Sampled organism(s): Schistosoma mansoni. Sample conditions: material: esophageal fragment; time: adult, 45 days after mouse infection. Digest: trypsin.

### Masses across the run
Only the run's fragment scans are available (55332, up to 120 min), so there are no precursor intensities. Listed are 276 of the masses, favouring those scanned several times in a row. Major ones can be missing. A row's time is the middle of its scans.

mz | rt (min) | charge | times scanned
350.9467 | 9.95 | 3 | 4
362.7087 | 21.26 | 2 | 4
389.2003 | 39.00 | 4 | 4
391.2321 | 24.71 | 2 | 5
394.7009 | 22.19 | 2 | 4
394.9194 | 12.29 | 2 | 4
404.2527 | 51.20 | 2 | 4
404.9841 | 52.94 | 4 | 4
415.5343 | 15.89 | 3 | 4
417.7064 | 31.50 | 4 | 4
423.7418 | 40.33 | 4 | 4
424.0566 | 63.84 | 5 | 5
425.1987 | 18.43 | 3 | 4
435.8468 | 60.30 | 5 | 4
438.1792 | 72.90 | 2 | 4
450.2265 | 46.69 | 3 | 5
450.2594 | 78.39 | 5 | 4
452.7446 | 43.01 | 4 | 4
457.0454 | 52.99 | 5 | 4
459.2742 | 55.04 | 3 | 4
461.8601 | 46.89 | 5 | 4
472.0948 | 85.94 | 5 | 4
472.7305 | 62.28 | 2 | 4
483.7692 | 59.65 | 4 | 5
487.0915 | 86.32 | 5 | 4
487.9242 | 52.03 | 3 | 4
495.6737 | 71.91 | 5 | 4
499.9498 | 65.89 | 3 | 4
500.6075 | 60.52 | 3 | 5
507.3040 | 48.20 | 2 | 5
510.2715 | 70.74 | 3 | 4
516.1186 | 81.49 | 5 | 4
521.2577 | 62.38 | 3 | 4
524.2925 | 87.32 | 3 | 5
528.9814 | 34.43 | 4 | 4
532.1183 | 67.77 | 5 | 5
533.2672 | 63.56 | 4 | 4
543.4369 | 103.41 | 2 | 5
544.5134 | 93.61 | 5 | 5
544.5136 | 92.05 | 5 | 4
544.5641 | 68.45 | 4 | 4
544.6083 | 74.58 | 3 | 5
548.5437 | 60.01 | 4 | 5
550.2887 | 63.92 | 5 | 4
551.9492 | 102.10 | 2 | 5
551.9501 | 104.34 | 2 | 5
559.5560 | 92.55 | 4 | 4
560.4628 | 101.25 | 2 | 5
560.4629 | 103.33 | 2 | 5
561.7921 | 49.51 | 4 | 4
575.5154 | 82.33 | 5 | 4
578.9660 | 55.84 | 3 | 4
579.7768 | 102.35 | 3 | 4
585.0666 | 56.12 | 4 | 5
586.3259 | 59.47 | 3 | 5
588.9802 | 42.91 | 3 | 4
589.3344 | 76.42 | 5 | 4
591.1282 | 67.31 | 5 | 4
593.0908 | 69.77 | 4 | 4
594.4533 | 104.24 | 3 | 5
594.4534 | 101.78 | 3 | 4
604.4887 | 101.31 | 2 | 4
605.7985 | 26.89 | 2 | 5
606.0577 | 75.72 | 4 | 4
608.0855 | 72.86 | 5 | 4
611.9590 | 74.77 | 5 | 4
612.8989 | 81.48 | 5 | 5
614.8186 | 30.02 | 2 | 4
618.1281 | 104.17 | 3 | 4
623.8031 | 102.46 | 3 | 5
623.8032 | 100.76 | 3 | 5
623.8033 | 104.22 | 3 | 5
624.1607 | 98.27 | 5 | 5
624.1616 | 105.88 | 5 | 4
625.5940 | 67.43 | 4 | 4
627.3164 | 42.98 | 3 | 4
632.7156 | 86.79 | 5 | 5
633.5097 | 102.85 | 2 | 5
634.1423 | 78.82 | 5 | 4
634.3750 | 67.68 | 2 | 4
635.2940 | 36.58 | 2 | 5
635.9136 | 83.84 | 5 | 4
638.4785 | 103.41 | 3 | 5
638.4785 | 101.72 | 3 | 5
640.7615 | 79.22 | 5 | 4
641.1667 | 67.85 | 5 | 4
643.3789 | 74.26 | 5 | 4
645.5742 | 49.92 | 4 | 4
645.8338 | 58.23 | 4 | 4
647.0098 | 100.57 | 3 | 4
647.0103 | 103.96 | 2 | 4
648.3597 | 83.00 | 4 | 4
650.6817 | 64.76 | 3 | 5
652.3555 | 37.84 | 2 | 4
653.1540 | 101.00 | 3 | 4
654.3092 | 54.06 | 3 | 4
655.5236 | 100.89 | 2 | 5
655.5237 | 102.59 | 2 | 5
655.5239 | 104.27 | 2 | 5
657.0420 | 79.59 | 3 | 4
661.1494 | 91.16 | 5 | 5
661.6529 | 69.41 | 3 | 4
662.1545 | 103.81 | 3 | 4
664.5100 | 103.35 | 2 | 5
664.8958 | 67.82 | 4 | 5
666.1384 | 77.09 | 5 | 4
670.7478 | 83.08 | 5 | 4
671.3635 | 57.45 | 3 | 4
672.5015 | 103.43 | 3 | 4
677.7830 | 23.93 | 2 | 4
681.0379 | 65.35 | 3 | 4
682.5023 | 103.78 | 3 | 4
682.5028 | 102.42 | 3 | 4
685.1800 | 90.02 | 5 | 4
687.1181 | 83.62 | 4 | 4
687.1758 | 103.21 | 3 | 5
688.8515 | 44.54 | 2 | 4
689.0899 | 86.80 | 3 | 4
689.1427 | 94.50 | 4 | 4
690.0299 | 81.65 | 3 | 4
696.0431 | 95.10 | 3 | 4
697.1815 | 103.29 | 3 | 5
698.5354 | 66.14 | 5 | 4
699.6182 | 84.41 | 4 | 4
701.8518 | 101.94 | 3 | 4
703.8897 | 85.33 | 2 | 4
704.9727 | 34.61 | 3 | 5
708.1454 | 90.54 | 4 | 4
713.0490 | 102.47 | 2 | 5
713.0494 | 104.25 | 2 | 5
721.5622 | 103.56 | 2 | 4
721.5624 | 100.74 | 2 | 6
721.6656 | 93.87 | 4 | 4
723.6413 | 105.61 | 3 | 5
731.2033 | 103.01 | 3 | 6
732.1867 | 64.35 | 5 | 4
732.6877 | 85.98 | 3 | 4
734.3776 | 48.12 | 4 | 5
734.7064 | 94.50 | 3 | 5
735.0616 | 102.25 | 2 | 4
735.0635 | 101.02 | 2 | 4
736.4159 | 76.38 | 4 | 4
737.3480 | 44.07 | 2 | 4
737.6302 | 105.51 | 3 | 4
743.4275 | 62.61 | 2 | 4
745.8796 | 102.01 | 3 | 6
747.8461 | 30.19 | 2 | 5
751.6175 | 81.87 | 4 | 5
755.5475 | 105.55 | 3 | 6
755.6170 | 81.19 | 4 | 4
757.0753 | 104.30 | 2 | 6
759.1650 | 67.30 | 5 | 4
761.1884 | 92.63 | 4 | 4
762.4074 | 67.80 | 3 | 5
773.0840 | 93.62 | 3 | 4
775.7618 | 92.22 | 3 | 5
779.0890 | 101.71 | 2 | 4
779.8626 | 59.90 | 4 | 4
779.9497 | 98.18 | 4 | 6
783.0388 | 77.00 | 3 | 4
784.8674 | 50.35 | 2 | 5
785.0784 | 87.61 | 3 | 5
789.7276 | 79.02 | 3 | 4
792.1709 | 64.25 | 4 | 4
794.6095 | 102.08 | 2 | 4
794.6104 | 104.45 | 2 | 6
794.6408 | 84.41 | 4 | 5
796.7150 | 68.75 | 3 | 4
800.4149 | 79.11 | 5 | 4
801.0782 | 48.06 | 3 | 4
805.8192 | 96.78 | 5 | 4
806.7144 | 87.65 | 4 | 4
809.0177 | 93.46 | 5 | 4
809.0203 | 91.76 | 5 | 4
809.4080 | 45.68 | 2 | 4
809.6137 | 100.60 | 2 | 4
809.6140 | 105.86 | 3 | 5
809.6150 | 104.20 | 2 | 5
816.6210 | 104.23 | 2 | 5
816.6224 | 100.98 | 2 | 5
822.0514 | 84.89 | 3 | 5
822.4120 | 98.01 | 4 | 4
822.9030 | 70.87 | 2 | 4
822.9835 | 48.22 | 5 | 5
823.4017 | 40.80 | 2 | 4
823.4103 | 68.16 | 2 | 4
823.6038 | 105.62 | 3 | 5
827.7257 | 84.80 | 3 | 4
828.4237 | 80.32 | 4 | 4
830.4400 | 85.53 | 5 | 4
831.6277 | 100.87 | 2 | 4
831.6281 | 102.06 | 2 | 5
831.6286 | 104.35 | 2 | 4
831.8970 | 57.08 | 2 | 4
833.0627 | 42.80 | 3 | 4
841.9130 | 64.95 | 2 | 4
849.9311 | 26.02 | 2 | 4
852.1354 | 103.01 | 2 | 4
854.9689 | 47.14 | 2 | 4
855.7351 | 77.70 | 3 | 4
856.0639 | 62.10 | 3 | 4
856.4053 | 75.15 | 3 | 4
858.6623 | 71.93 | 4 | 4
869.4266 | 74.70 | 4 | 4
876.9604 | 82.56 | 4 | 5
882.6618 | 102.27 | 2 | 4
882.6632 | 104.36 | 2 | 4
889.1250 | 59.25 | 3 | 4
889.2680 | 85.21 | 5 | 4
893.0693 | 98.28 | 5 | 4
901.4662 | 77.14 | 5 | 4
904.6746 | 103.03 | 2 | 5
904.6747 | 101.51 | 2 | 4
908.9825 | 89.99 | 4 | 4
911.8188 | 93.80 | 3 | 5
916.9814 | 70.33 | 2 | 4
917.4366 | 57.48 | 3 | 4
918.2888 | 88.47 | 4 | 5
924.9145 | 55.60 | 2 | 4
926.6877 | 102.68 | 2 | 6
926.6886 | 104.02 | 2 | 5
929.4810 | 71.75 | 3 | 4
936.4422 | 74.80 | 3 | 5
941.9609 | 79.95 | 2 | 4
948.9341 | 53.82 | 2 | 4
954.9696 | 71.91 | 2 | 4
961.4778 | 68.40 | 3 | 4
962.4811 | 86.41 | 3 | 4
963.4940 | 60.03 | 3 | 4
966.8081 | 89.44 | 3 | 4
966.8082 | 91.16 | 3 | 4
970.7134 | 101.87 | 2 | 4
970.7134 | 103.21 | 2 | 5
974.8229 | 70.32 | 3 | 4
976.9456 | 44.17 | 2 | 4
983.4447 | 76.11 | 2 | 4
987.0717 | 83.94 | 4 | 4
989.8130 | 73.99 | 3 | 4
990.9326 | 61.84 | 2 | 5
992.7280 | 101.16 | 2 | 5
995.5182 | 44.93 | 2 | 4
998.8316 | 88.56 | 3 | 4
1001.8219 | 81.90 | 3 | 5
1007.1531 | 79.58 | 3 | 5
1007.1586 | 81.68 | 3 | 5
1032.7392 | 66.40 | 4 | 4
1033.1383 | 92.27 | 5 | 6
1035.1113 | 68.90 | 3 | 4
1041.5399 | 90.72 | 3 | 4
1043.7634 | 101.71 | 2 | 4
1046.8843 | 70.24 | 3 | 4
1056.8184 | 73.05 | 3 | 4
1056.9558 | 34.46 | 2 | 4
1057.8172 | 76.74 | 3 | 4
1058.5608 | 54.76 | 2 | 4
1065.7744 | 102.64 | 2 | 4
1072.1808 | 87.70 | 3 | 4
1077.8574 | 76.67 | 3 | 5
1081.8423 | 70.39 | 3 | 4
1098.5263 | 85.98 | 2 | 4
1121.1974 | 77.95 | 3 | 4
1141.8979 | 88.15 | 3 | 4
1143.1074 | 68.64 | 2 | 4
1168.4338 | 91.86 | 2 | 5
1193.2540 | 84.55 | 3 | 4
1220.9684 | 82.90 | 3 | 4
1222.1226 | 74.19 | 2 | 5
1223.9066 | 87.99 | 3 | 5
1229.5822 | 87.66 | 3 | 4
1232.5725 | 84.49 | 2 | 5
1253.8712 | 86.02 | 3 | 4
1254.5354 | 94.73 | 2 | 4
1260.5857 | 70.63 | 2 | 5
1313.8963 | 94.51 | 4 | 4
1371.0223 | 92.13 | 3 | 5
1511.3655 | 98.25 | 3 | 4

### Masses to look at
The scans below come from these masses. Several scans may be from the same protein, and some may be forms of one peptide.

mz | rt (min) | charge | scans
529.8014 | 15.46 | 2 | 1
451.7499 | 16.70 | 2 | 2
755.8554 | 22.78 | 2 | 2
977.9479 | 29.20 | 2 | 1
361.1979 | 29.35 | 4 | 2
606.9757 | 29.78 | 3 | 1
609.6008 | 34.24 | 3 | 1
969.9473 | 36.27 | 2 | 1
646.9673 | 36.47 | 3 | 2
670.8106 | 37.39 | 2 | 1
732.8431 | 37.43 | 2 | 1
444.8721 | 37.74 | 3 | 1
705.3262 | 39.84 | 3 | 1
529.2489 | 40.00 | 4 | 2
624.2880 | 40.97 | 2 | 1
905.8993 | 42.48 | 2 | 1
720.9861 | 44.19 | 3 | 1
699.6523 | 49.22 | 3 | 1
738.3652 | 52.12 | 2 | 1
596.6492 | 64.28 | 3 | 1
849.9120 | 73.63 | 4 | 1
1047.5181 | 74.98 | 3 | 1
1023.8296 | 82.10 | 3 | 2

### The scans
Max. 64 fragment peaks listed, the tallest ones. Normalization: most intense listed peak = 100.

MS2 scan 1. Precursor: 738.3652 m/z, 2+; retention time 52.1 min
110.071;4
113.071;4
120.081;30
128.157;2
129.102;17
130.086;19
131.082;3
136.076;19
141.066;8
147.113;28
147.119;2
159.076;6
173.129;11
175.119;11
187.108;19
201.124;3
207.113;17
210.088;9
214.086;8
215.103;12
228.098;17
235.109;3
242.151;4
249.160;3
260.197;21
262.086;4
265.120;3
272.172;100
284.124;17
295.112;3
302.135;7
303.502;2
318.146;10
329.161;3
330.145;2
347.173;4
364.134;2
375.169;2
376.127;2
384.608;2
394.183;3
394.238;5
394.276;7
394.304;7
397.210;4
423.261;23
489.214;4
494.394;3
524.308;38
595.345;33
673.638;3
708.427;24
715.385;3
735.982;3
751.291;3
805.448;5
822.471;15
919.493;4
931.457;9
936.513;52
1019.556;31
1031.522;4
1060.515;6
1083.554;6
Ions assigned:
y1 +K: 147.11
y2 +I: 260.20
y3 +Y: 423.26
y4 +T: 524.31
y5 +A: 595.35
y6 +L: 708.43
y7 +N: 822.47
y8 +N: 936.51
y9 +M(+15.99): 1083.55
b2 +GT: 159.08
y1-H2O: 129.10
y1-NH3: 130.09
y7-NH3: 805.45
y8-NH3: 919.49
y9-CH4SO: 1019.56
b2-H2O: 141.07
b3-H2O: 228.10
b4-H2O: 375.17
a2: 131.08
int(SF-CO): 207.11
int(SF): 235.11
int(M(+15.99)N): 262.09
int(TY): 265.12
int(FM(+15.99)): 295.11
int(M(+15.99)NN): 376.13
int(M(+15.99)NNL): 489.21
F immonium: 120.08
Y immonium: 136.08
Suggested sequence: GTSFM(+15.99)NNLATYIK [confident]
Protein: ATP-dependent 6-phosphofructokinase (PFK, Q27778)

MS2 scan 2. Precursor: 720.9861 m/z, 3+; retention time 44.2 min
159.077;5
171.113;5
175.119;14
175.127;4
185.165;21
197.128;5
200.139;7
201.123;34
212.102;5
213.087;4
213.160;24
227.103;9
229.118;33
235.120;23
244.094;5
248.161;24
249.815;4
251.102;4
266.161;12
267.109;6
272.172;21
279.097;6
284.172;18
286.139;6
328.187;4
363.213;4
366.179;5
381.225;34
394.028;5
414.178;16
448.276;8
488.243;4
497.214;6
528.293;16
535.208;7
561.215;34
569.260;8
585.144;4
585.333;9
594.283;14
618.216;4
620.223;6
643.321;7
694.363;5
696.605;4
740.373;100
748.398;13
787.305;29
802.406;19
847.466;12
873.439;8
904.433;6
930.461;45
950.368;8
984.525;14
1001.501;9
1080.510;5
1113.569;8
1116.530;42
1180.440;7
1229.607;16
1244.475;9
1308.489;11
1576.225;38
Ions assigned:
y2 +HK: 284.17
y3 +P: 381.23
y4 +F: 528.29
y5 +D: 643.32
y6 +P: 740.37
b3 +FHE: 414.18
b4 +M(+15.99): 561.22
b6 +PE: 787.31
b7 +Y: 950.37
b10 +DDQ: 1308.49
y2-H2O: 266.16
y3-H2O: 363.21
b4-CH4SO: 497.21
int(PEYDD): 620.22
Suggested sequence: FHEM(+15.99)PEYDDQLPDFPHK [confident]
Protein: MEG-4 (10.3) family (C4QKE8)

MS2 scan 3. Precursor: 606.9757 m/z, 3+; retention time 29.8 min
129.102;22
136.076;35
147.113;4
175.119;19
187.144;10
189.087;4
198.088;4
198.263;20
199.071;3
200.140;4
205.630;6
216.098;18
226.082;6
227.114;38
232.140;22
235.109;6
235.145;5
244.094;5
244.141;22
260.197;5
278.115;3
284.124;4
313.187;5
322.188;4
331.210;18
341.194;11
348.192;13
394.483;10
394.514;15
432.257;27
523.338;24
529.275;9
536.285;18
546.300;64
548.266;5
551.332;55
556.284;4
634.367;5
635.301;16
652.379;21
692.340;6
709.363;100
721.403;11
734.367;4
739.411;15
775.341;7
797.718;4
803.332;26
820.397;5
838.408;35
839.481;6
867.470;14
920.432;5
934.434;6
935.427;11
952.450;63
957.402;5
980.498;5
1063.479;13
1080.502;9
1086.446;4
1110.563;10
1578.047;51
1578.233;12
Ions assigned:
y1 +R: 175.12
y2 +G: 232.14
y3 +V: 331.21
y4 +T: 432.26
y5 +N: 546.30
y6 +Y: 709.36
y7 +E: 838.41
y8 +N: 952.45
y9 +Q: 1080.50
b2 +SR: 244.14
b3 +P: 341.19
b5 +PL: 551.33
b6 +T: 652.38
b7 +S: 739.41
b8 +Q: 867.47
b10 +NE: 1110.56
y5-NH3: 529.28
y6-NH3: 692.34
y7-H2O: 820.40
y8-H2O: 934.43
y8-NH3: 935.43
y9-NH3: 1063.48
b2-NH3: 227.11
b6-H2O: 634.37
b7-H2O: 721.40
a5: 523.34
int(TS): 189.09
int(SQ-H2O): 198.09
int(SQ): 216.10
int(NE-H2O): 226.08
int(NE): 244.09
int(YN): 278.12
Y immonium: 136.08
Suggested sequence: SRPPLTSQNEYNTVGR [confident]
Protein: Putative clasp2 protein (A0A5K4EUM0)

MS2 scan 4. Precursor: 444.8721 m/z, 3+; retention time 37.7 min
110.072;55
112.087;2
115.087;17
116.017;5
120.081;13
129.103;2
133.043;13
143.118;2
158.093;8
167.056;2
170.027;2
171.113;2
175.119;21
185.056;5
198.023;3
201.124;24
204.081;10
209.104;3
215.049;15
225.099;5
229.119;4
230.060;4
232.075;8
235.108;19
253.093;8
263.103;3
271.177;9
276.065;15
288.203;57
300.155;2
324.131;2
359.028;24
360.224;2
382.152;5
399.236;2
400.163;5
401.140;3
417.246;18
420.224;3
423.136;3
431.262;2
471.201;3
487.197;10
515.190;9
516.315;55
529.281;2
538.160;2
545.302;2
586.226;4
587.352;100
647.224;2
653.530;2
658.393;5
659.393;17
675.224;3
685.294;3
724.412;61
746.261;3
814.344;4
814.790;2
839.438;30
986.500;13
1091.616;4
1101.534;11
Ions assigned:
y1 +R: 175.12
y2 +L: 288.20
y3 +E: 417.25
y4 +V: 516.32
y5 +A: 587.35
y6 +H: 724.41
y7 +D: 839.44
y7++: 420.22
y8 +F: 986.50
y9 +D: 1101.53
b2 +AC(+57.02): 232.08
b6: 746.26
y1-NH3: 158.09
y2-NH3: 271.18
y3-H2O: 399.24
a2: 204.08
int(AV-CO): 143.12
int(AV): 171.11
int(HA): 209.10
int(DH-CO): 225.10
int(DF-CO): 235.11
int(DH): 253.09
int(DF): 263.10
int(C(+57.02)D): 276.07
int(AVE): 300.16
int(DHA): 324.13
int(FDH): 400.16
int(C(+57.02)DF): 423.14
int(FDHA): 471.20
int(DFDH): 515.19
int(C(+57.02)DFD): 538.16
H immonium: 110.07
R-NH3 immonium: 112.09
F immonium: 120.08
C(cam) immonium: 133.04
Suggested sequence: AC(+57.02)DFDHAVELR [confident]
Protein: ATP-dependent 6-phosphofructokinase (PFK, Q27778)
Another precursor seems to contribute: DLLNANVK, charge 2, m/z 443.75; its peaks: b2 229.12, y3 360.22, y4 431.26, y5 545.30, y6 658.39

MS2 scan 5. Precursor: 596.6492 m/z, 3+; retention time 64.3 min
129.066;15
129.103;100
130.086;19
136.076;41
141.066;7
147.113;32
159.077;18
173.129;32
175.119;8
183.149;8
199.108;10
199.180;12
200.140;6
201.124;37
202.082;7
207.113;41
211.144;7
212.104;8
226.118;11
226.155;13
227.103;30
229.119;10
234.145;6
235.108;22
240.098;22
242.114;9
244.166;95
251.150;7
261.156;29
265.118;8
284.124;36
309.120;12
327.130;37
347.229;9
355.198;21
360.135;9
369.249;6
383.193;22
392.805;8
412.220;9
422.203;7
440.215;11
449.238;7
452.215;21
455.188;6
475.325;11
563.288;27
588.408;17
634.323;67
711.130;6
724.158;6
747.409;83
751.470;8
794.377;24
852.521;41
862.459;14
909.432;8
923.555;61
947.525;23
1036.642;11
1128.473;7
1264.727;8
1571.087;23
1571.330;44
Ions assigned:
y1 +K: 147.11
y2 +S: 234.15
y3 +L: 347.23
y4 +K: 475.33
y5 +I: 588.41
y6 +Y: 751.47
y7 +T: 852.52
y8 +A: 923.56
y9 +L: 1036.64
y11 +NN: 1264.73
b2 +GT: 159.08
y1-H2O: 129.10
y1-NH3: 130.09
b2-H2O: 141.07
int(MNN): 360.14
int(LATY): 449.24
Y immonium: 136.08
Suggested sequence: GTSFMNNLATYIKLSK [confident]
Protein: ATP-dependent 6-phosphofructokinase (PFK, Q27778)

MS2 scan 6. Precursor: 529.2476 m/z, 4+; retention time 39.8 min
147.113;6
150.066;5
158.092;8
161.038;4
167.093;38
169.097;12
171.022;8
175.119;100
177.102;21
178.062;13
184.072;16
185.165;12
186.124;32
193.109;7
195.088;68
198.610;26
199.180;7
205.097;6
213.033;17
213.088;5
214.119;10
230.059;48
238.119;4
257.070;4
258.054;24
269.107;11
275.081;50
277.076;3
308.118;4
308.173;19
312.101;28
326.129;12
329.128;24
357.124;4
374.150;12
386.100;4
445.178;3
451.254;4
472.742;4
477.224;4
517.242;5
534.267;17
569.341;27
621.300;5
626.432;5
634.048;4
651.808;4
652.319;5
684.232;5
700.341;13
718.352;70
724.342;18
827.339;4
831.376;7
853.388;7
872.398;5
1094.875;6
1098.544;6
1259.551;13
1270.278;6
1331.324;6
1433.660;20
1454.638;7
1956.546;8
Ions assigned:
y1 +R: 175.12
y4 +PFD: 534.27
y5 +S: 621.30
y6 +P: 718.35
y11++: 651.81
y12 +M: 1433.66
b2 +C(+57.02)N: 275.08
b3 +V: 374.15
y1-NH3: 158.09
y4-NH3: 517.24
y6-H2O: 700.34
b2-H2O: 257.07
b2-NH3: 258.05
b3-NH3: 357.12
int(LGH): 308.17
int(GHM): 326.13
Suggested sequence: C(+57.02)NVLGHMQQGDRPSPFDR [fairly confident]
Protein: ATP-dependent 6-phosphofructokinase (PFK, Q27778)

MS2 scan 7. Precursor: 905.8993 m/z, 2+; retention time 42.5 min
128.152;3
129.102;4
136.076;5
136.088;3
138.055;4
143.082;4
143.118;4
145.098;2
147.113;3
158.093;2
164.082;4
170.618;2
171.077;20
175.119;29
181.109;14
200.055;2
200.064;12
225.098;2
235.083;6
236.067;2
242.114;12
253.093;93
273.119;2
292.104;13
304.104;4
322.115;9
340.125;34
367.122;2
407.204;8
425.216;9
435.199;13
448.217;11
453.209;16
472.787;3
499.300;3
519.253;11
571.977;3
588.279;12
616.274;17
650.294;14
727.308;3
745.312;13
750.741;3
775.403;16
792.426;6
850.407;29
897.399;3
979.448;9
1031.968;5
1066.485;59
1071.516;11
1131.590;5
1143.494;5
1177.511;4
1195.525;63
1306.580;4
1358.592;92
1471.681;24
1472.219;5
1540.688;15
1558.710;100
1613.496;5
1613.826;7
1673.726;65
Ions assigned:
y1 +R: 175.12
y4 +GTD: 448.22
y5 +A: 519.25
y6 +M: 650.29
y8 +SI: 850.41
y9 +E: 979.45
y10 +S: 1066.49
y11 +E: 1195.53
y12 +Y: 1358.59
y13 +L: 1471.68
y14 +S: 1558.71
y15 +D: 1673.73
b2 +HD: 253.09
b3 +S: 340.13
b4 +L: 453.21
b5 +Y: 616.27
b6 +E: 745.31
y1-NH3: 158.09
y2-NH3: 273.12
y11-H2O: 1177.51
y14-H2O: 1540.69
b2-H2O: 235.08
b3-H2O: 322.12
b4-H2O: 435.20
b6-H2O: 727.31
b10-H2O: 1143.49
a2: 225.10
a4: 425.22
a5: 588.28
Y immonium: 136.08
Suggested sequence: HDSLYESESIMAGTDR [confident]
Protein: ATP-dependent 6-phosphofructokinase (PFK, Q27778)

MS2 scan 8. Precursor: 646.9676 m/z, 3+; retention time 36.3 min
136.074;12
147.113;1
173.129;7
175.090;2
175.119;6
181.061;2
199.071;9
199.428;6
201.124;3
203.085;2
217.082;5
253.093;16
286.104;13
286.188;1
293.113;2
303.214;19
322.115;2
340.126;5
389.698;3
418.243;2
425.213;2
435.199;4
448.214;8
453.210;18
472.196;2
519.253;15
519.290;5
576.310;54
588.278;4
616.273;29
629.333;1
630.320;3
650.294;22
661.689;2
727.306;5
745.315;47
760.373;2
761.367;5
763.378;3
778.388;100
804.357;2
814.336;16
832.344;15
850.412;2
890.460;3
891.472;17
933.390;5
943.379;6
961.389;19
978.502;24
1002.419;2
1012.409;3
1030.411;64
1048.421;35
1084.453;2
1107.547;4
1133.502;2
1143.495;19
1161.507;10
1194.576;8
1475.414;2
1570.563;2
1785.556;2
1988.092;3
Relative to scan 7, this peptide measures about 128.10 Da heavier. The peaks in common include scan 7's b2, b3, b4, b5 and b6. Shifted by that mass: that scan's y1 to 303.21 (y2 here), y4 to 576.31 (y5 here), y6 to 778.39 (y7 here), y8 to 978.50 (y9 here), y9 to 1107.55 (y10 here).
Ions assigned:
y1 +K: 147.11
y2 +R: 303.21
y3 +D: 418.24
y4 +T: 519.29
y5 +G: 576.31
y7 +MA: 778.39
y7++: 389.70
y8 +I: 891.47
y9 +S: 978.50
y10 +E: 1107.55
y11 +S: 1194.58
b2 +HD: 253.09
b3 +S: 340.13
b4 +L: 453.21
b5 +Y: 616.27
b6 +E: 745.32
b7 +S: 832.34
b8 +E: 961.39
b9 +S: 1048.42
b10 +I: 1161.51
y2-NH3: 286.19
y6-H2O: 629.33
y6-NH3: 630.32
y7-H2O: 760.37
y7-NH3: 761.37
b3-H2O: 322.12
b4-H2O: 435.20
b6-H2O: 727.31
b7-H2O: 814.34
b8-H2O: 943.38
b8-H2O++: 472.20
b9-H2O: 1030.41
b10-H2O: 1143.50
a4: 425.21
a5: 588.28
a7: 804.36
a8: 933.39
int(SL-CO): 173.13
int(MA-CO): 175.09
int(ES-H2O): 199.07
int(SL): 201.12
int(MA): 203.09
int(ES): 217.08
int(YE): 293.11
Y immonium: 136.07
Suggested sequence: HDSLYESESIMAGTDRK [confident]
Protein: ATP-dependent 6-phosphofructokinase (PFK, Q27778)

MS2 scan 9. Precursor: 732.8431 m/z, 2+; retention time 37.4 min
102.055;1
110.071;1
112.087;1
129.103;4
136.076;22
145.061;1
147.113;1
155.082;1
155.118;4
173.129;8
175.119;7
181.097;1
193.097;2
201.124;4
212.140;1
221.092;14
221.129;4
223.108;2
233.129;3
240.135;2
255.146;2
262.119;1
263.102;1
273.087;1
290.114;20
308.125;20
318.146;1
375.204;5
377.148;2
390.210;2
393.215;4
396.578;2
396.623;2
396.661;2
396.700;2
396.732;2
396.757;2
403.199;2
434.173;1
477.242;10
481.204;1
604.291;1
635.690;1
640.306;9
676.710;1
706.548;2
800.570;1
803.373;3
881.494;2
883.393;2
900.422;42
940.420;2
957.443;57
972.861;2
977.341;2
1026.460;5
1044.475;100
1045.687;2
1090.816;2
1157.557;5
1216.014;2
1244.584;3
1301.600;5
Ions assigned:
y1 +R: 175.12
y3 +SQ: 390.21
y4 +S: 477.24
y5 +Y: 640.31
y6 +Y: 803.37
y7 +P: 900.42
y8 +G: 957.44
y9 +S: 1044.48
y10 +I: 1157.56
y11 +S: 1244.58
b2 +YG: 221.09
b3 +S: 308.13
y7-NH3: 883.39
y8-NH3: 940.42
y9-H2O: 1026.46
b3-H2O: 290.11
b4-H2O: 403.20
a2: 193.10
int(GS): 145.06
int(GP): 155.08
int(SI-CO): 173.13
int(SI): 201.12
int(GPY): 318.15
R-NH3 immonium: 112.09
Y immonium: 136.08
Suggested sequence: YGSISGPYYSSQR [confident]
Protein: Putative clasp2 protein (A0A5K4EUM0)

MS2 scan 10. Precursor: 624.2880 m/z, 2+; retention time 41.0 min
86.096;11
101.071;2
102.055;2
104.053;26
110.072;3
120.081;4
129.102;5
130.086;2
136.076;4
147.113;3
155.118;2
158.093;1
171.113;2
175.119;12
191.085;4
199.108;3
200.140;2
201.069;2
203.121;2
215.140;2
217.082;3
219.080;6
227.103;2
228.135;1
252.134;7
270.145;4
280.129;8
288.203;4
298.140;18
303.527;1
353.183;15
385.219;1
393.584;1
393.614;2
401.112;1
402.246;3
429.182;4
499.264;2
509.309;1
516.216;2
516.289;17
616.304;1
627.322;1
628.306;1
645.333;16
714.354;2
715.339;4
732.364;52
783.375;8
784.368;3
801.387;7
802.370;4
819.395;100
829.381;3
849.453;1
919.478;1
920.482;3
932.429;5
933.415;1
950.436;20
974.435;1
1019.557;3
Ions assigned:
y1 +R: 175.12
y2 +L: 288.20
y3 +N: 402.25
y4 +N: 516.29
y5 +E: 645.33
y6 +S: 732.36
y7 +S: 819.40
y8 +M: 950.44
b3 +(-17.03)-QSV: 298.14
b4 +M: 429.18
b5 +S: 516.22
y1-NH3: 158.09
y3-NH3: 385.22
y4-NH3: 499.26
y5-H2O: 627.32
y5-NH3: 628.31
y6-H2O: 714.35
y6-NH3: 715.34
y7-H2O: 801.39
y7-NH3: 802.37
y8-H2O: 932.43
y8-NH3: 933.42
b3-H2O: 280.13
a3: 270.15
int(MS-CO): 191.09
int(NL-CO): 200.14
int(MS-H2O): 201.07
int(SE): 217.08
int(MS): 219.08
int(NL): 228.14
L/I immonium: 86.10
Q immonium: 101.07
E immonium: 102.06
M immonium: 104.05
Suggested sequence: (-17.03)-QSVMSSENNLR [confident]
Protein: ATP-dependent 6-phosphofructokinase (PFK, Q27778)

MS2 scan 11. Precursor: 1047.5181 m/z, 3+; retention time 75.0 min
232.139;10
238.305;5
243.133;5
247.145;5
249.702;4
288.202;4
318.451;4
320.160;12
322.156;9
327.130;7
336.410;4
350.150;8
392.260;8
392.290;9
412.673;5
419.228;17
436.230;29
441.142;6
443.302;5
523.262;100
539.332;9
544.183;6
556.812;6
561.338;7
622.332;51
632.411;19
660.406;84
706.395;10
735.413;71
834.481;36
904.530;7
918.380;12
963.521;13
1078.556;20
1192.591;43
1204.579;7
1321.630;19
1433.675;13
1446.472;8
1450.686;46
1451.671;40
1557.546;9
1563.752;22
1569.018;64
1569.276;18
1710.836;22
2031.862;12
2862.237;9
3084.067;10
Ions assigned:
y2 +GR: 232.14
y4 +GF: 436.23
y5 +S: 523.26
y6 +V: 622.33
y7 +L: 735.41
y8 +V: 834.48
y9 +E: 963.52
y10 +D: 1078.56
y11 +N: 1192.59
y12 +E: 1321.63
y13 +E: 1450.69
y14 +I: 1563.75
y15 +F: 1710.84
b5: 561.34
b6 +V: 660.41
a6: 632.41
int(IE): 243.13
int(FV): 247.15
int(TAF): 320.16
int(PND): 327.13
int(TAFV): 419.23
int(PNDGC(+57.02)): 544.18
Suggested sequence: KITAFVPNDGC(+57.02)LNFIEENDEVLVSGFGR [confident]
Protein: Small ribosomal subunit protein uS12 (G4VRC6)

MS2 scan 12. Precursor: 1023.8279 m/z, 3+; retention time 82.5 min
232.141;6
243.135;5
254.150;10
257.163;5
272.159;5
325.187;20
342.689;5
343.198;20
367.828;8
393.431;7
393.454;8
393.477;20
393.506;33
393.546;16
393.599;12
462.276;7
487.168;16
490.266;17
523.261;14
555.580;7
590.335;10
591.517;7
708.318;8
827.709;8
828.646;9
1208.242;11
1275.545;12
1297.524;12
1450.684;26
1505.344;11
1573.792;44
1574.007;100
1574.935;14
Ions assigned:
y2 +GR: 232.14
y5 +SGF: 523.26
y13: 1450.68
b2 +(+57.02)-IT: 272.16
b3 +A: 343.20
b4 +F: 490.27
b2-H2O: 254.15
b3-H2O: 325.19
Suggested sequence: (+57.02)-ITAFVPNDGC(+57.02)LNFIEENDEVLVSGFGR [tentative]
Protein: Small ribosomal subunit protein uS12 (G4VRC6), if the peptide is right

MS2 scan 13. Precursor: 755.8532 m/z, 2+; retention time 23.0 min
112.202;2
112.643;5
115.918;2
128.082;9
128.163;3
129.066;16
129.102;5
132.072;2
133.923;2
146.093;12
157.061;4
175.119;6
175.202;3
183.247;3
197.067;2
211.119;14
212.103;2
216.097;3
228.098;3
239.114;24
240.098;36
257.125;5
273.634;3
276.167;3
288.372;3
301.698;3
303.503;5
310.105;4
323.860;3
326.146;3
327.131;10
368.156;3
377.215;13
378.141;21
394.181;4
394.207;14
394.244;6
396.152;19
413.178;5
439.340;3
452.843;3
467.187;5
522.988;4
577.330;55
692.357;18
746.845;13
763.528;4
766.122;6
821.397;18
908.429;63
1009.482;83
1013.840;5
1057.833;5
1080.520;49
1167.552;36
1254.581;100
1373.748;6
Ions assigned:
y1 +R: 175.12
y2 +T: 276.17
y3 +T: 377.22
y5 +SI: 577.33
y6 +D: 692.36
y7 +E: 821.40
y8 +S: 908.43
y9 +T: 1009.48
y10 +A: 1080.52
y11 +S: 1167.55
y12 +S: 1254.58
b2 +QQ: 257.13
b2-H2O: 239.11
b2-NH3: 240.10
b3-H2O: 326.15
b3-NH3: 327.13
b4-H2O: 413.18
parent-H2O++: 746.85
int(QS): 216.10
Suggested sequence: QQSSATSEDSITTR [confident]
Protein: Putative clasp2 protein (A0A5K4EUM0)

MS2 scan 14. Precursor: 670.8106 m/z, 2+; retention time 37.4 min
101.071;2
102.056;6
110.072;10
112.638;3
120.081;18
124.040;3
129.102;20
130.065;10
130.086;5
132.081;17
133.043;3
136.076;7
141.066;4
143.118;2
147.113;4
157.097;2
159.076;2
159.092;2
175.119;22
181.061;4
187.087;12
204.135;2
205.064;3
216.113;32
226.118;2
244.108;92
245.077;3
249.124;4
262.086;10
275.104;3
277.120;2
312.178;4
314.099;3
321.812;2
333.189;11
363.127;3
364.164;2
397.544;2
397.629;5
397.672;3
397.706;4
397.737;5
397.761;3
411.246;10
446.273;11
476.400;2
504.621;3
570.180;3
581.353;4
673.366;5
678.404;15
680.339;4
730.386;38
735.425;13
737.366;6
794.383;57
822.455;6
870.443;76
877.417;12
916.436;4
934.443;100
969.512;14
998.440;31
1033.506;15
Ions assigned:
y1 +R: 175.12
y3 +GT: 333.19
y4 +L: 446.27
y6 +SM(+15.99): 680.34
y7 +G: 737.37
y8 +G: 794.38
y10 +GM(+15.99): 998.44
b2 +GW: 244.11
y7-CH4SO: 673.37
y8-CH4SO: 730.39
y9-CH4SO: 877.42
y10-CH4SO: 934.44
y11-CH4SO: 1033.51
a2: 216.11
int(GM(+15.99)G): 262.09
W immonium: 159.09
Suggested sequence: GWVGM(+15.99)GGSM(+15.99)LGTR [confident]
Protein: ATP-dependent 6-phosphofructokinase (PFK, Q27778)

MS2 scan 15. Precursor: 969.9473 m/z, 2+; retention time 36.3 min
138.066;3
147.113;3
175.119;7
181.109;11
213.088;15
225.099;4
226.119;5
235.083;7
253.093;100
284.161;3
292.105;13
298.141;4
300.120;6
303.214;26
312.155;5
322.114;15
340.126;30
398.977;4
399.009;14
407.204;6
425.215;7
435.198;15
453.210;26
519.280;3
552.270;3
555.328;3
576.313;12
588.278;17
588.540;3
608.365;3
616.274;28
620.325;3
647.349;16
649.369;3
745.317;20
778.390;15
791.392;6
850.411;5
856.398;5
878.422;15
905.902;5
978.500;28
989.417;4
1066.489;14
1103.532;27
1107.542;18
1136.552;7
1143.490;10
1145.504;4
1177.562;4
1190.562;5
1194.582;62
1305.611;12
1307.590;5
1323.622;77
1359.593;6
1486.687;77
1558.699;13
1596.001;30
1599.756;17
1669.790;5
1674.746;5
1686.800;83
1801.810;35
The same neutral mass as scan 8, in a different charge state and at about the same time. The peaks in common include scan 8's b6, y1, y2, y5, y7, y9, y10 and y11.
Ions assigned:
y1 +K: 147.11
y2 +R: 303.21
y5 +GTD: 576.31
y6 +A: 647.35
y7 +M: 778.39
y9 +SI: 978.50
y10 +E: 1107.54
y11 +S: 1194.58
y12 +E: 1323.62
y13 +Y: 1486.69
y14 +L: 1599.76
y15 +S: 1686.80
y16 +D: 1801.81
b2 +HD: 253.09
b3 +S: 340.13
b4 +L: 453.21
b5 +Y: 616.27
b6 +E: 745.32
y11-NH3: 1177.56
y12-H2O: 1305.61
y14-H2O++: 791.39
y15-NH3: 1669.79
b2-H2O: 235.08
b3-H2O: 322.11
b4-H2O: 435.20
b10-H2O: 1143.49
a2: 225.10
a4: 425.22
a5: 588.28
Suggested sequence: HDSLYESESIMAGTDRK [confident]
Protein: ATP-dependent 6-phosphofructokinase (PFK, Q27778)

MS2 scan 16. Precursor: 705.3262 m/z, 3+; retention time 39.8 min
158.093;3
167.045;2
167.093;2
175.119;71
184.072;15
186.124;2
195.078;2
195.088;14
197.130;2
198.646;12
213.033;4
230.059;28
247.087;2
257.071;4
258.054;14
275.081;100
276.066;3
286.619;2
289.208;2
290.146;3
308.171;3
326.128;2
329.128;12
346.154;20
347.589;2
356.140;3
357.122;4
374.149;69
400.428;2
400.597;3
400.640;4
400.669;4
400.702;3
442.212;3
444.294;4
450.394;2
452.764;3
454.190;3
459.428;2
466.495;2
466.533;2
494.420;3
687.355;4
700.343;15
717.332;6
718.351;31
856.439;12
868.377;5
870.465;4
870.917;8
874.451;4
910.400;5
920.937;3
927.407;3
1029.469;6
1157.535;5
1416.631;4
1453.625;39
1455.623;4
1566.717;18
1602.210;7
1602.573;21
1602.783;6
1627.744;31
The same neutral mass as scan 6, in a different charge state and at about the same time. Recurring here: that scan's b2, b3, y1 and y6.
Ions assigned:
y1 +R: 175.12
y2 +D: 290.15
y6: 718.35
y7 +R: 874.45
y12++: 717.33
y14 +GH: 1627.74
y15++ +L: 870.92
b2 +C(+57.02)N: 275.08
b3 +V: 374.15
y1-NH3: 158.09
y6-H2O: 700.34
y7-H2O: 856.44
y9-NH3: 1029.47
y10-NH3: 1157.54
y12-NH3: 1416.63
b2-H2O: 257.07
b2-NH3: 258.05
b3-H2O: 356.14
b3-NH3: 357.12
a2: 247.09
a3: 346.15
int(GH-CO): 167.09
int(GH): 195.09
int(LGH): 308.17
int(GHM): 326.13
int(GHMQ): 454.19
Suggested sequence: C(+57.02)NVLGHMQQGDRPSPFDR [fairly confident]
Protein: ATP-dependent 6-phosphofructokinase (PFK, Q27778)

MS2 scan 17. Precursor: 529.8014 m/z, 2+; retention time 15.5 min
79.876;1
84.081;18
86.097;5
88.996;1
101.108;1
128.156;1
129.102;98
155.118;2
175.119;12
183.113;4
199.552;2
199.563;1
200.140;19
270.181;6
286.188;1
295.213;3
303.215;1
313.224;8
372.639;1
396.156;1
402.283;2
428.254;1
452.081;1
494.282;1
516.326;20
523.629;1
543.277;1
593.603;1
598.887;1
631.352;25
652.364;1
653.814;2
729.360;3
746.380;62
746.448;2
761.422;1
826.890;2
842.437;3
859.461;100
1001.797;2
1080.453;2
Ions assigned:
y1 +R: 175.12
y2 +K: 303.22
y3 +V: 402.28
y4 +N: 516.33
y5 +D: 631.35
y6 +D: 746.38
y7 +I: 859.46
y8++ +K: 494.28
b2 +AK: 200.14
b3 +I: 313.22
b4 +D: 428.25
b5 +D: 543.28
y2-NH3: 286.19
y6-NH3: 729.36
y7-NH3: 842.44
b2-NH3: 183.11
b3-H2O: 295.21
K-NH3 immonium: 84.08
L/I immonium: 86.10
K immonium: 101.11
Suggested sequence: AKIDDNVKR [confident]
Protein: ATP-dependent 6-phosphofructokinase (PFK, Q27778)

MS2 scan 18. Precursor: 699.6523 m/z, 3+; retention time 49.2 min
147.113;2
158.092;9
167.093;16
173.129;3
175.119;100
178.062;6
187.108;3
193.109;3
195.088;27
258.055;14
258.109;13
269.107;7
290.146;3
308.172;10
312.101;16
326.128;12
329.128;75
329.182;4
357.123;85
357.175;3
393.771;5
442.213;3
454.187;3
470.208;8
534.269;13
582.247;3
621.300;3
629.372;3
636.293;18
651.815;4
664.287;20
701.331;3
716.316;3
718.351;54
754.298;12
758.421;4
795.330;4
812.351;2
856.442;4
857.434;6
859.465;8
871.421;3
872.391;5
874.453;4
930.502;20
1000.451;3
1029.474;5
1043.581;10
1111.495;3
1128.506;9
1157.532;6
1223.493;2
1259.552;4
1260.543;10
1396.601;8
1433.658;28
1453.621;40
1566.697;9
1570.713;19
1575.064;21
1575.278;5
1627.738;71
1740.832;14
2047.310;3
Against scan 16, this peptide measures about 17.02 Da lighter. The peaks in common include that scan's y1, y2, y6, y7 and y14. Moved by the same mass: scan 16's b2 to 258.06, b3 to 357.12.
Ions assigned:
y1 +R: 175.12
y2 +D: 290.15
y4 +PF: 534.27
y5 +S: 621.30
y6 +P: 718.35
y7 +R: 874.45
y11++: 651.82
y12 +M: 1433.66
y13 +H: 1570.71
y14 +G: 1627.74
y15 +L: 1740.83
b2 +C(+57.02)N(-17.03): 258.06
b3 +V: 357.12
b4 +L: 470.21
b6 +GH: 664.29
b7 +M: 795.33
b11: 1223.49
y1-NH3: 158.09
y6-NH3: 701.33
y7-H2O: 856.44
y7-NH3: 857.43
y9-NH3: 1029.47
y10-NH3: 1157.53
a3: 329.13
a4: 442.21
a6: 636.29
int(GH-CO): 167.09
int(GH): 195.09
int(HM): 269.11
int(LGH): 308.17
int(GHM): 326.13
int(GHMQ): 454.19
Suggested sequence: C(+57.02)N(-17.03)VLGHMQQGDRPSPFDR [leaning]
Protein: ATP-dependent 6-phosphofructokinase (PFK, Q27778), if the peptide is right

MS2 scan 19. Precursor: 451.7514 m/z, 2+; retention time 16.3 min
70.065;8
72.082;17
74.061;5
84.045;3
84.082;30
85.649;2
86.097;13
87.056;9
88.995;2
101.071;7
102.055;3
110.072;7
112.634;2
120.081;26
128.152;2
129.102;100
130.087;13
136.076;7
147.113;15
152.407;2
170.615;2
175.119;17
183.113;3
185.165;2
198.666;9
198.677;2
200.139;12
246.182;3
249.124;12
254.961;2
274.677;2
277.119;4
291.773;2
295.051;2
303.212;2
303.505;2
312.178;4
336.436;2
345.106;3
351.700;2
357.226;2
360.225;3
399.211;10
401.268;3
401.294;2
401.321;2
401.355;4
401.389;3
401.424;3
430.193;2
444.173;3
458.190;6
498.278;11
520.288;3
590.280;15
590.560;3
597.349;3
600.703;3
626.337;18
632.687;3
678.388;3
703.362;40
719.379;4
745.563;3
Against scan 17, this peptide measures about 156.10 Da lighter. Recurring here: scan 17's b2. Shifted by that mass: scan 17's y2 to 147.11 (y1 here), y3 to 246.18 (y2 here), y4 to 360.23 (y3 here), y6 to 590.28 (y5 here), y7 to 703.36 (y6 here).
Ions assigned:
y1 +K: 147.11
y2 +V: 246.18
y3 +N: 360.23
y5 +DD: 590.28
y6 +I: 703.36
b2 +AK: 200.14
y1-H2O: 129.10
y1-NH3: 130.09
b2-NH3: 183.11
int(DDN): 345.11
int(DDNV): 444.17
int(IDDN): 458.19
V immonium: 72.08
K-NH3 immonium: 84.08
L/I immonium: 86.10
N immonium: 87.06
Suggested sequence: AKIDDNVK [fairly confident]
Protein: ATP-dependent 6-phosphofructokinase (PFK, Q27778)

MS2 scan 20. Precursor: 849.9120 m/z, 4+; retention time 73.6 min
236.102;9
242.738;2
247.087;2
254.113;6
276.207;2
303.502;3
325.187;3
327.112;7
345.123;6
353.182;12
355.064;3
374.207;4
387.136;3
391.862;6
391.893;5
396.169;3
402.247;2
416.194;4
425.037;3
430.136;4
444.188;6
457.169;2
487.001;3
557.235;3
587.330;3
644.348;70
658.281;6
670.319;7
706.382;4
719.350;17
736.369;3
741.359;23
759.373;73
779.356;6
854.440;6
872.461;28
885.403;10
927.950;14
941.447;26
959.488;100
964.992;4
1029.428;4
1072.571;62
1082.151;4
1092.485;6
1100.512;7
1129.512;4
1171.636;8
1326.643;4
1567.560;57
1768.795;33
Ions assigned:
y5: 587.33
y6 +G: 644.35
y7 +D: 759.37
y8 +L: 872.46
y9 +S: 959.49
y10 +I: 1072.57
y11 +V: 1171.64
b4: 387.14
b6 +AV: 557.24
b7 +L: 670.32
b8 +A: 741.36
b9 +L: 854.44
b11 +MD: 1100.51
b15++: 779.36
b17 +PN: 1768.80
b18++ +L: 941.45
int(AE(-18.01)A-H2O): 236.10
int(AE(-18.01)A): 254.11
int(PNL): 325.19
int(PSC(+57.02)-H2O): 327.11
int(PSC(+57.02)): 345.12
int(AE(-18.01)AV): 353.18
int(PSC(+57.02)V): 444.19
Suggested sequence: M(+15.99)GAE(-18.01)AVLALMDADRDPNLPSC(+57.02)VISLDGNQAVR [fairly confident]
Protein: ATP-dependent 6-phosphofructokinase (PFK, Q27778)

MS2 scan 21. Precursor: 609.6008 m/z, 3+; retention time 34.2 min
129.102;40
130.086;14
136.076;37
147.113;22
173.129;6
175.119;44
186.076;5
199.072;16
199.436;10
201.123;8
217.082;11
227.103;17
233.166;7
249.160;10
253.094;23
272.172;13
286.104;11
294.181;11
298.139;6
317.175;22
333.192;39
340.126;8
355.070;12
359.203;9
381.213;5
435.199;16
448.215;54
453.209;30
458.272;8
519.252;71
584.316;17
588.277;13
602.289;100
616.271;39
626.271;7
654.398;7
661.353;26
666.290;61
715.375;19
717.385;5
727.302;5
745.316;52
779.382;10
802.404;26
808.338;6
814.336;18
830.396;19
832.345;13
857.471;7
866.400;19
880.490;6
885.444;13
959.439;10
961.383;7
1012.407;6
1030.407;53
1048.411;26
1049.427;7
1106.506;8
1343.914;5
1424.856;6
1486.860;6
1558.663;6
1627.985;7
Against scan 7, the neutral mass is about 16.00 Da heavier. Recurring here: scan 7's b2, b3, b4, b5, b6, y1, y4 and y5. Moved by the same mass: that scan's y6 to 666.29, y8 to 866.40.
Ions assigned:
y1 +R: 175.12
y4 +GTD: 448.22
y5 +A: 519.25
y6 +M(+15.99): 666.29
y7 +I: 779.38
y8 +S: 866.40
b2 +HD: 253.09
b3 +S: 340.13
b4 +L: 453.21
b5 +Y: 616.27
b6 +E: 745.32
b7 +S: 832.35
b8 +E: 961.38
b9 +S: 1048.41
y6-CH4SO: 602.29
y7-CH4SO: 715.38
y8-CH4SO: 802.40
b4-H2O: 435.20
b6-H2O: 727.30
b7-H2O: 814.34
b9-H2O: 1030.41
a5: 588.28
int(SL-CO): 173.13
int(ES-H2O): 199.07
int(SL): 201.12
int(ES): 217.08
Y immonium: 136.08
Suggested sequence: HDSLYESESIM(+15.99)AGTDR [confident]
Protein: ATP-dependent 6-phosphofructokinase (PFK, Q27778)

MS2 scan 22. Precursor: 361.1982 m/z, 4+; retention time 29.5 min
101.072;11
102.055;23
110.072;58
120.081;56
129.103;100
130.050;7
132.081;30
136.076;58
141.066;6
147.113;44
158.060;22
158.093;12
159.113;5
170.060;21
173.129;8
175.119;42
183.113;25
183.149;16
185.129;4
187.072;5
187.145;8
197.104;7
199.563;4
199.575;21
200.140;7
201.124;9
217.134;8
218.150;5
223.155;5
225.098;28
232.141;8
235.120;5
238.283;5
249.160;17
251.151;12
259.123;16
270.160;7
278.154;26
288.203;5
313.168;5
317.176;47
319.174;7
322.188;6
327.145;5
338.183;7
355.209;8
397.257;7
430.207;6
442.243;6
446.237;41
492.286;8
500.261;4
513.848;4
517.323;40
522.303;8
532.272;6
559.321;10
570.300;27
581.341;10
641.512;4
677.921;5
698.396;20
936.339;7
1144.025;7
Ions assigned:
y1 +K: 147.11
y2 +A: 218.15
y3 +H: 355.21
y4 +S: 442.24
y6 +GA: 570.30
y7 +K: 698.40
b2++ +WK: 158.09
b4 +AN: 500.26
y1-H2O: 129.10
y2-H2O: 200.14
y2-NH3: 201.12
y3-NH3: 338.18
int(ANPF): 430.21
H immonium: 110.07
F immonium: 120.08
Suggested sequence: WKANPFKGASHAK [confident]
Protein: Small ribosomal subunit protein uS12 (G4VRC6)

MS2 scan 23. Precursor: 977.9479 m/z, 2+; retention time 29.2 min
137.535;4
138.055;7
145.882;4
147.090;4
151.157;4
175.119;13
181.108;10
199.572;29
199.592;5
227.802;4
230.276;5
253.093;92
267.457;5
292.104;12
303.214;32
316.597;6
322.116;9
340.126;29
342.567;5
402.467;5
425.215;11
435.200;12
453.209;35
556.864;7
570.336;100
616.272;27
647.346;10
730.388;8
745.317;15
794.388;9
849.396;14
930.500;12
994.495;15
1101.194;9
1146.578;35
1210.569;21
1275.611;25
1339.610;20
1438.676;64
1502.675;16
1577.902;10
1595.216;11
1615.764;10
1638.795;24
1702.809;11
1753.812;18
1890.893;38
Against scan 8, the neutral mass is about 16.00 Da heavier. Shared peaks include that scan's b2, b3, b4, b5, b6 and y2. Moved by the same mass: that scan's y7 to 794.39, y9 to 994.50, y11 to 1210.57.
Ions assigned:
y2 +RK: 303.21
y6: 647.35
y7 +M(+15.99): 794.39
y9 +SI: 994.50
y11 +SE: 1210.57
y12 +E: 1339.61
y13 +Y: 1502.68
y14 +L: 1615.76
y15 +S: 1702.81
b2 +HD: 253.09
b3 +S: 340.13
b4 +L: 453.21
b5 +Y: 616.27
b6 +E: 745.32
y7-CH4SO: 730.39
y9-CH4SO: 930.50
y11-CH4SO: 1146.58
y12-CH4SO: 1275.61
y13-CH4SO: 1438.68
y15-CH4SO: 1638.80
b3-H2O: 322.12
b4-H2O: 435.20
a4: 425.22
Suggested sequence: HDSLYESESIM(+15.99)AGTDRK [confident]
Protein: ATP-dependent 6-phosphofructokinase (PFK, Q27778)

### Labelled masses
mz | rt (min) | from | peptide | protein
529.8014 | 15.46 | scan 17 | AKIDDNVKR | PFK
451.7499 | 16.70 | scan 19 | AKIDDNVK | PFK
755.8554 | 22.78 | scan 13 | QQSSATSEDSITTR | Putative clasp2 protein (A0A5K4EUM0)
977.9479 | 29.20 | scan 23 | HDSLYESESIM(+15.99)AGTDRK | PFK
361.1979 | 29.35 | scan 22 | WKANPFKGASHAK | Small ribosomal subunit protein uS12 (G4VRC6)
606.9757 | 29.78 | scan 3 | SRPPLTSQNEYNTVGR | Putative clasp2 protein (A0A5K4EUM0)
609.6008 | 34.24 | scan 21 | HDSLYESESIM(+15.99)AGTDR | PFK
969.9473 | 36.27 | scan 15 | HDSLYESESIMAGTDRK | PFK
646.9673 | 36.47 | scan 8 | HDSLYESESIMAGTDRK | PFK
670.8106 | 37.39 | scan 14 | GWVGM(+15.99)GGSM(+15.99)LGTR | PFK
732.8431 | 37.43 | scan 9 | YGSISGPYYSSQR | Putative clasp2 protein (A0A5K4EUM0)
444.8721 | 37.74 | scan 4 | AC(+57.02)DFDHAVELR | PFK
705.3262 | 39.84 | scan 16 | C(+57.02)NVLGHMQQGDRPSPFDR | PFK
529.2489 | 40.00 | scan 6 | C(+57.02)NVLGHMQQGDRPSPFDR | PFK
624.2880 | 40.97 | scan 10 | (-17.03)-QSVMSSENNLR | PFK
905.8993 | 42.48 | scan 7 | HDSLYESESIMAGTDR | PFK
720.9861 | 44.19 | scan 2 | FHEM(+15.99)PEYDDQLPDFPHK | MEG-4 (10.3) family (C4QKE8)
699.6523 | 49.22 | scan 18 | C(+57.02)N(-17.03)VLGHMQQGDRPSPFDR (uncertain) | PFK, if the peptide is right
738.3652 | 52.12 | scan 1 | GTSFM(+15.99)NNLATYIK | PFK
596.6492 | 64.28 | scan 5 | GTSFMNNLATYIKLSK | PFK
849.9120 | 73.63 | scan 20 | M(+15.99)GAE(-18.01)AVLALMDADRDPNLPSC(+57.02)VISLDGNQAVR | PFK
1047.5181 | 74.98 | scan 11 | KITAFVPNDGC(+57.02)LNFIEENDEVLVSGFGR | Small ribosomal subunit protein uS12 (G4VRC6)
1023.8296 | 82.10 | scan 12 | (+57.02)-ITAFVPNDGC(+57.02)LNFIEENDEVLVSGFGR (only a guess) | Small ribosomal subunit protein uS12 (G4VRC6), if the peptide is right

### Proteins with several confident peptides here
- Scans 1, 4, 5, 6, 7, 8, 10, 14, 15, 16, 17, 19, 20, 21 and 23: 11 peptides of ATP-dependent 6-phosphofructokinase (PFK, Q27778). These scans cover residues 318-349, 368-394, 400-410, 466-478, 623-631, 665-682 and 765-781 of its 781 residues. Scan 18 may belong here too.
- Scans 3, 9 and 13: 3 peptides of Putative clasp2 protein (A0A5K4EUM0). These scans cover residues 339-354, 850-862 and 1251-1264 of its 1265 residues.
- Scans 11 and 22: 2 peptides of Small ribosomal subunit protein uS12 (G4VRC6). These scans cover residues 38-50 and 82-109 of its 145 residues. Scan 12 may belong here too.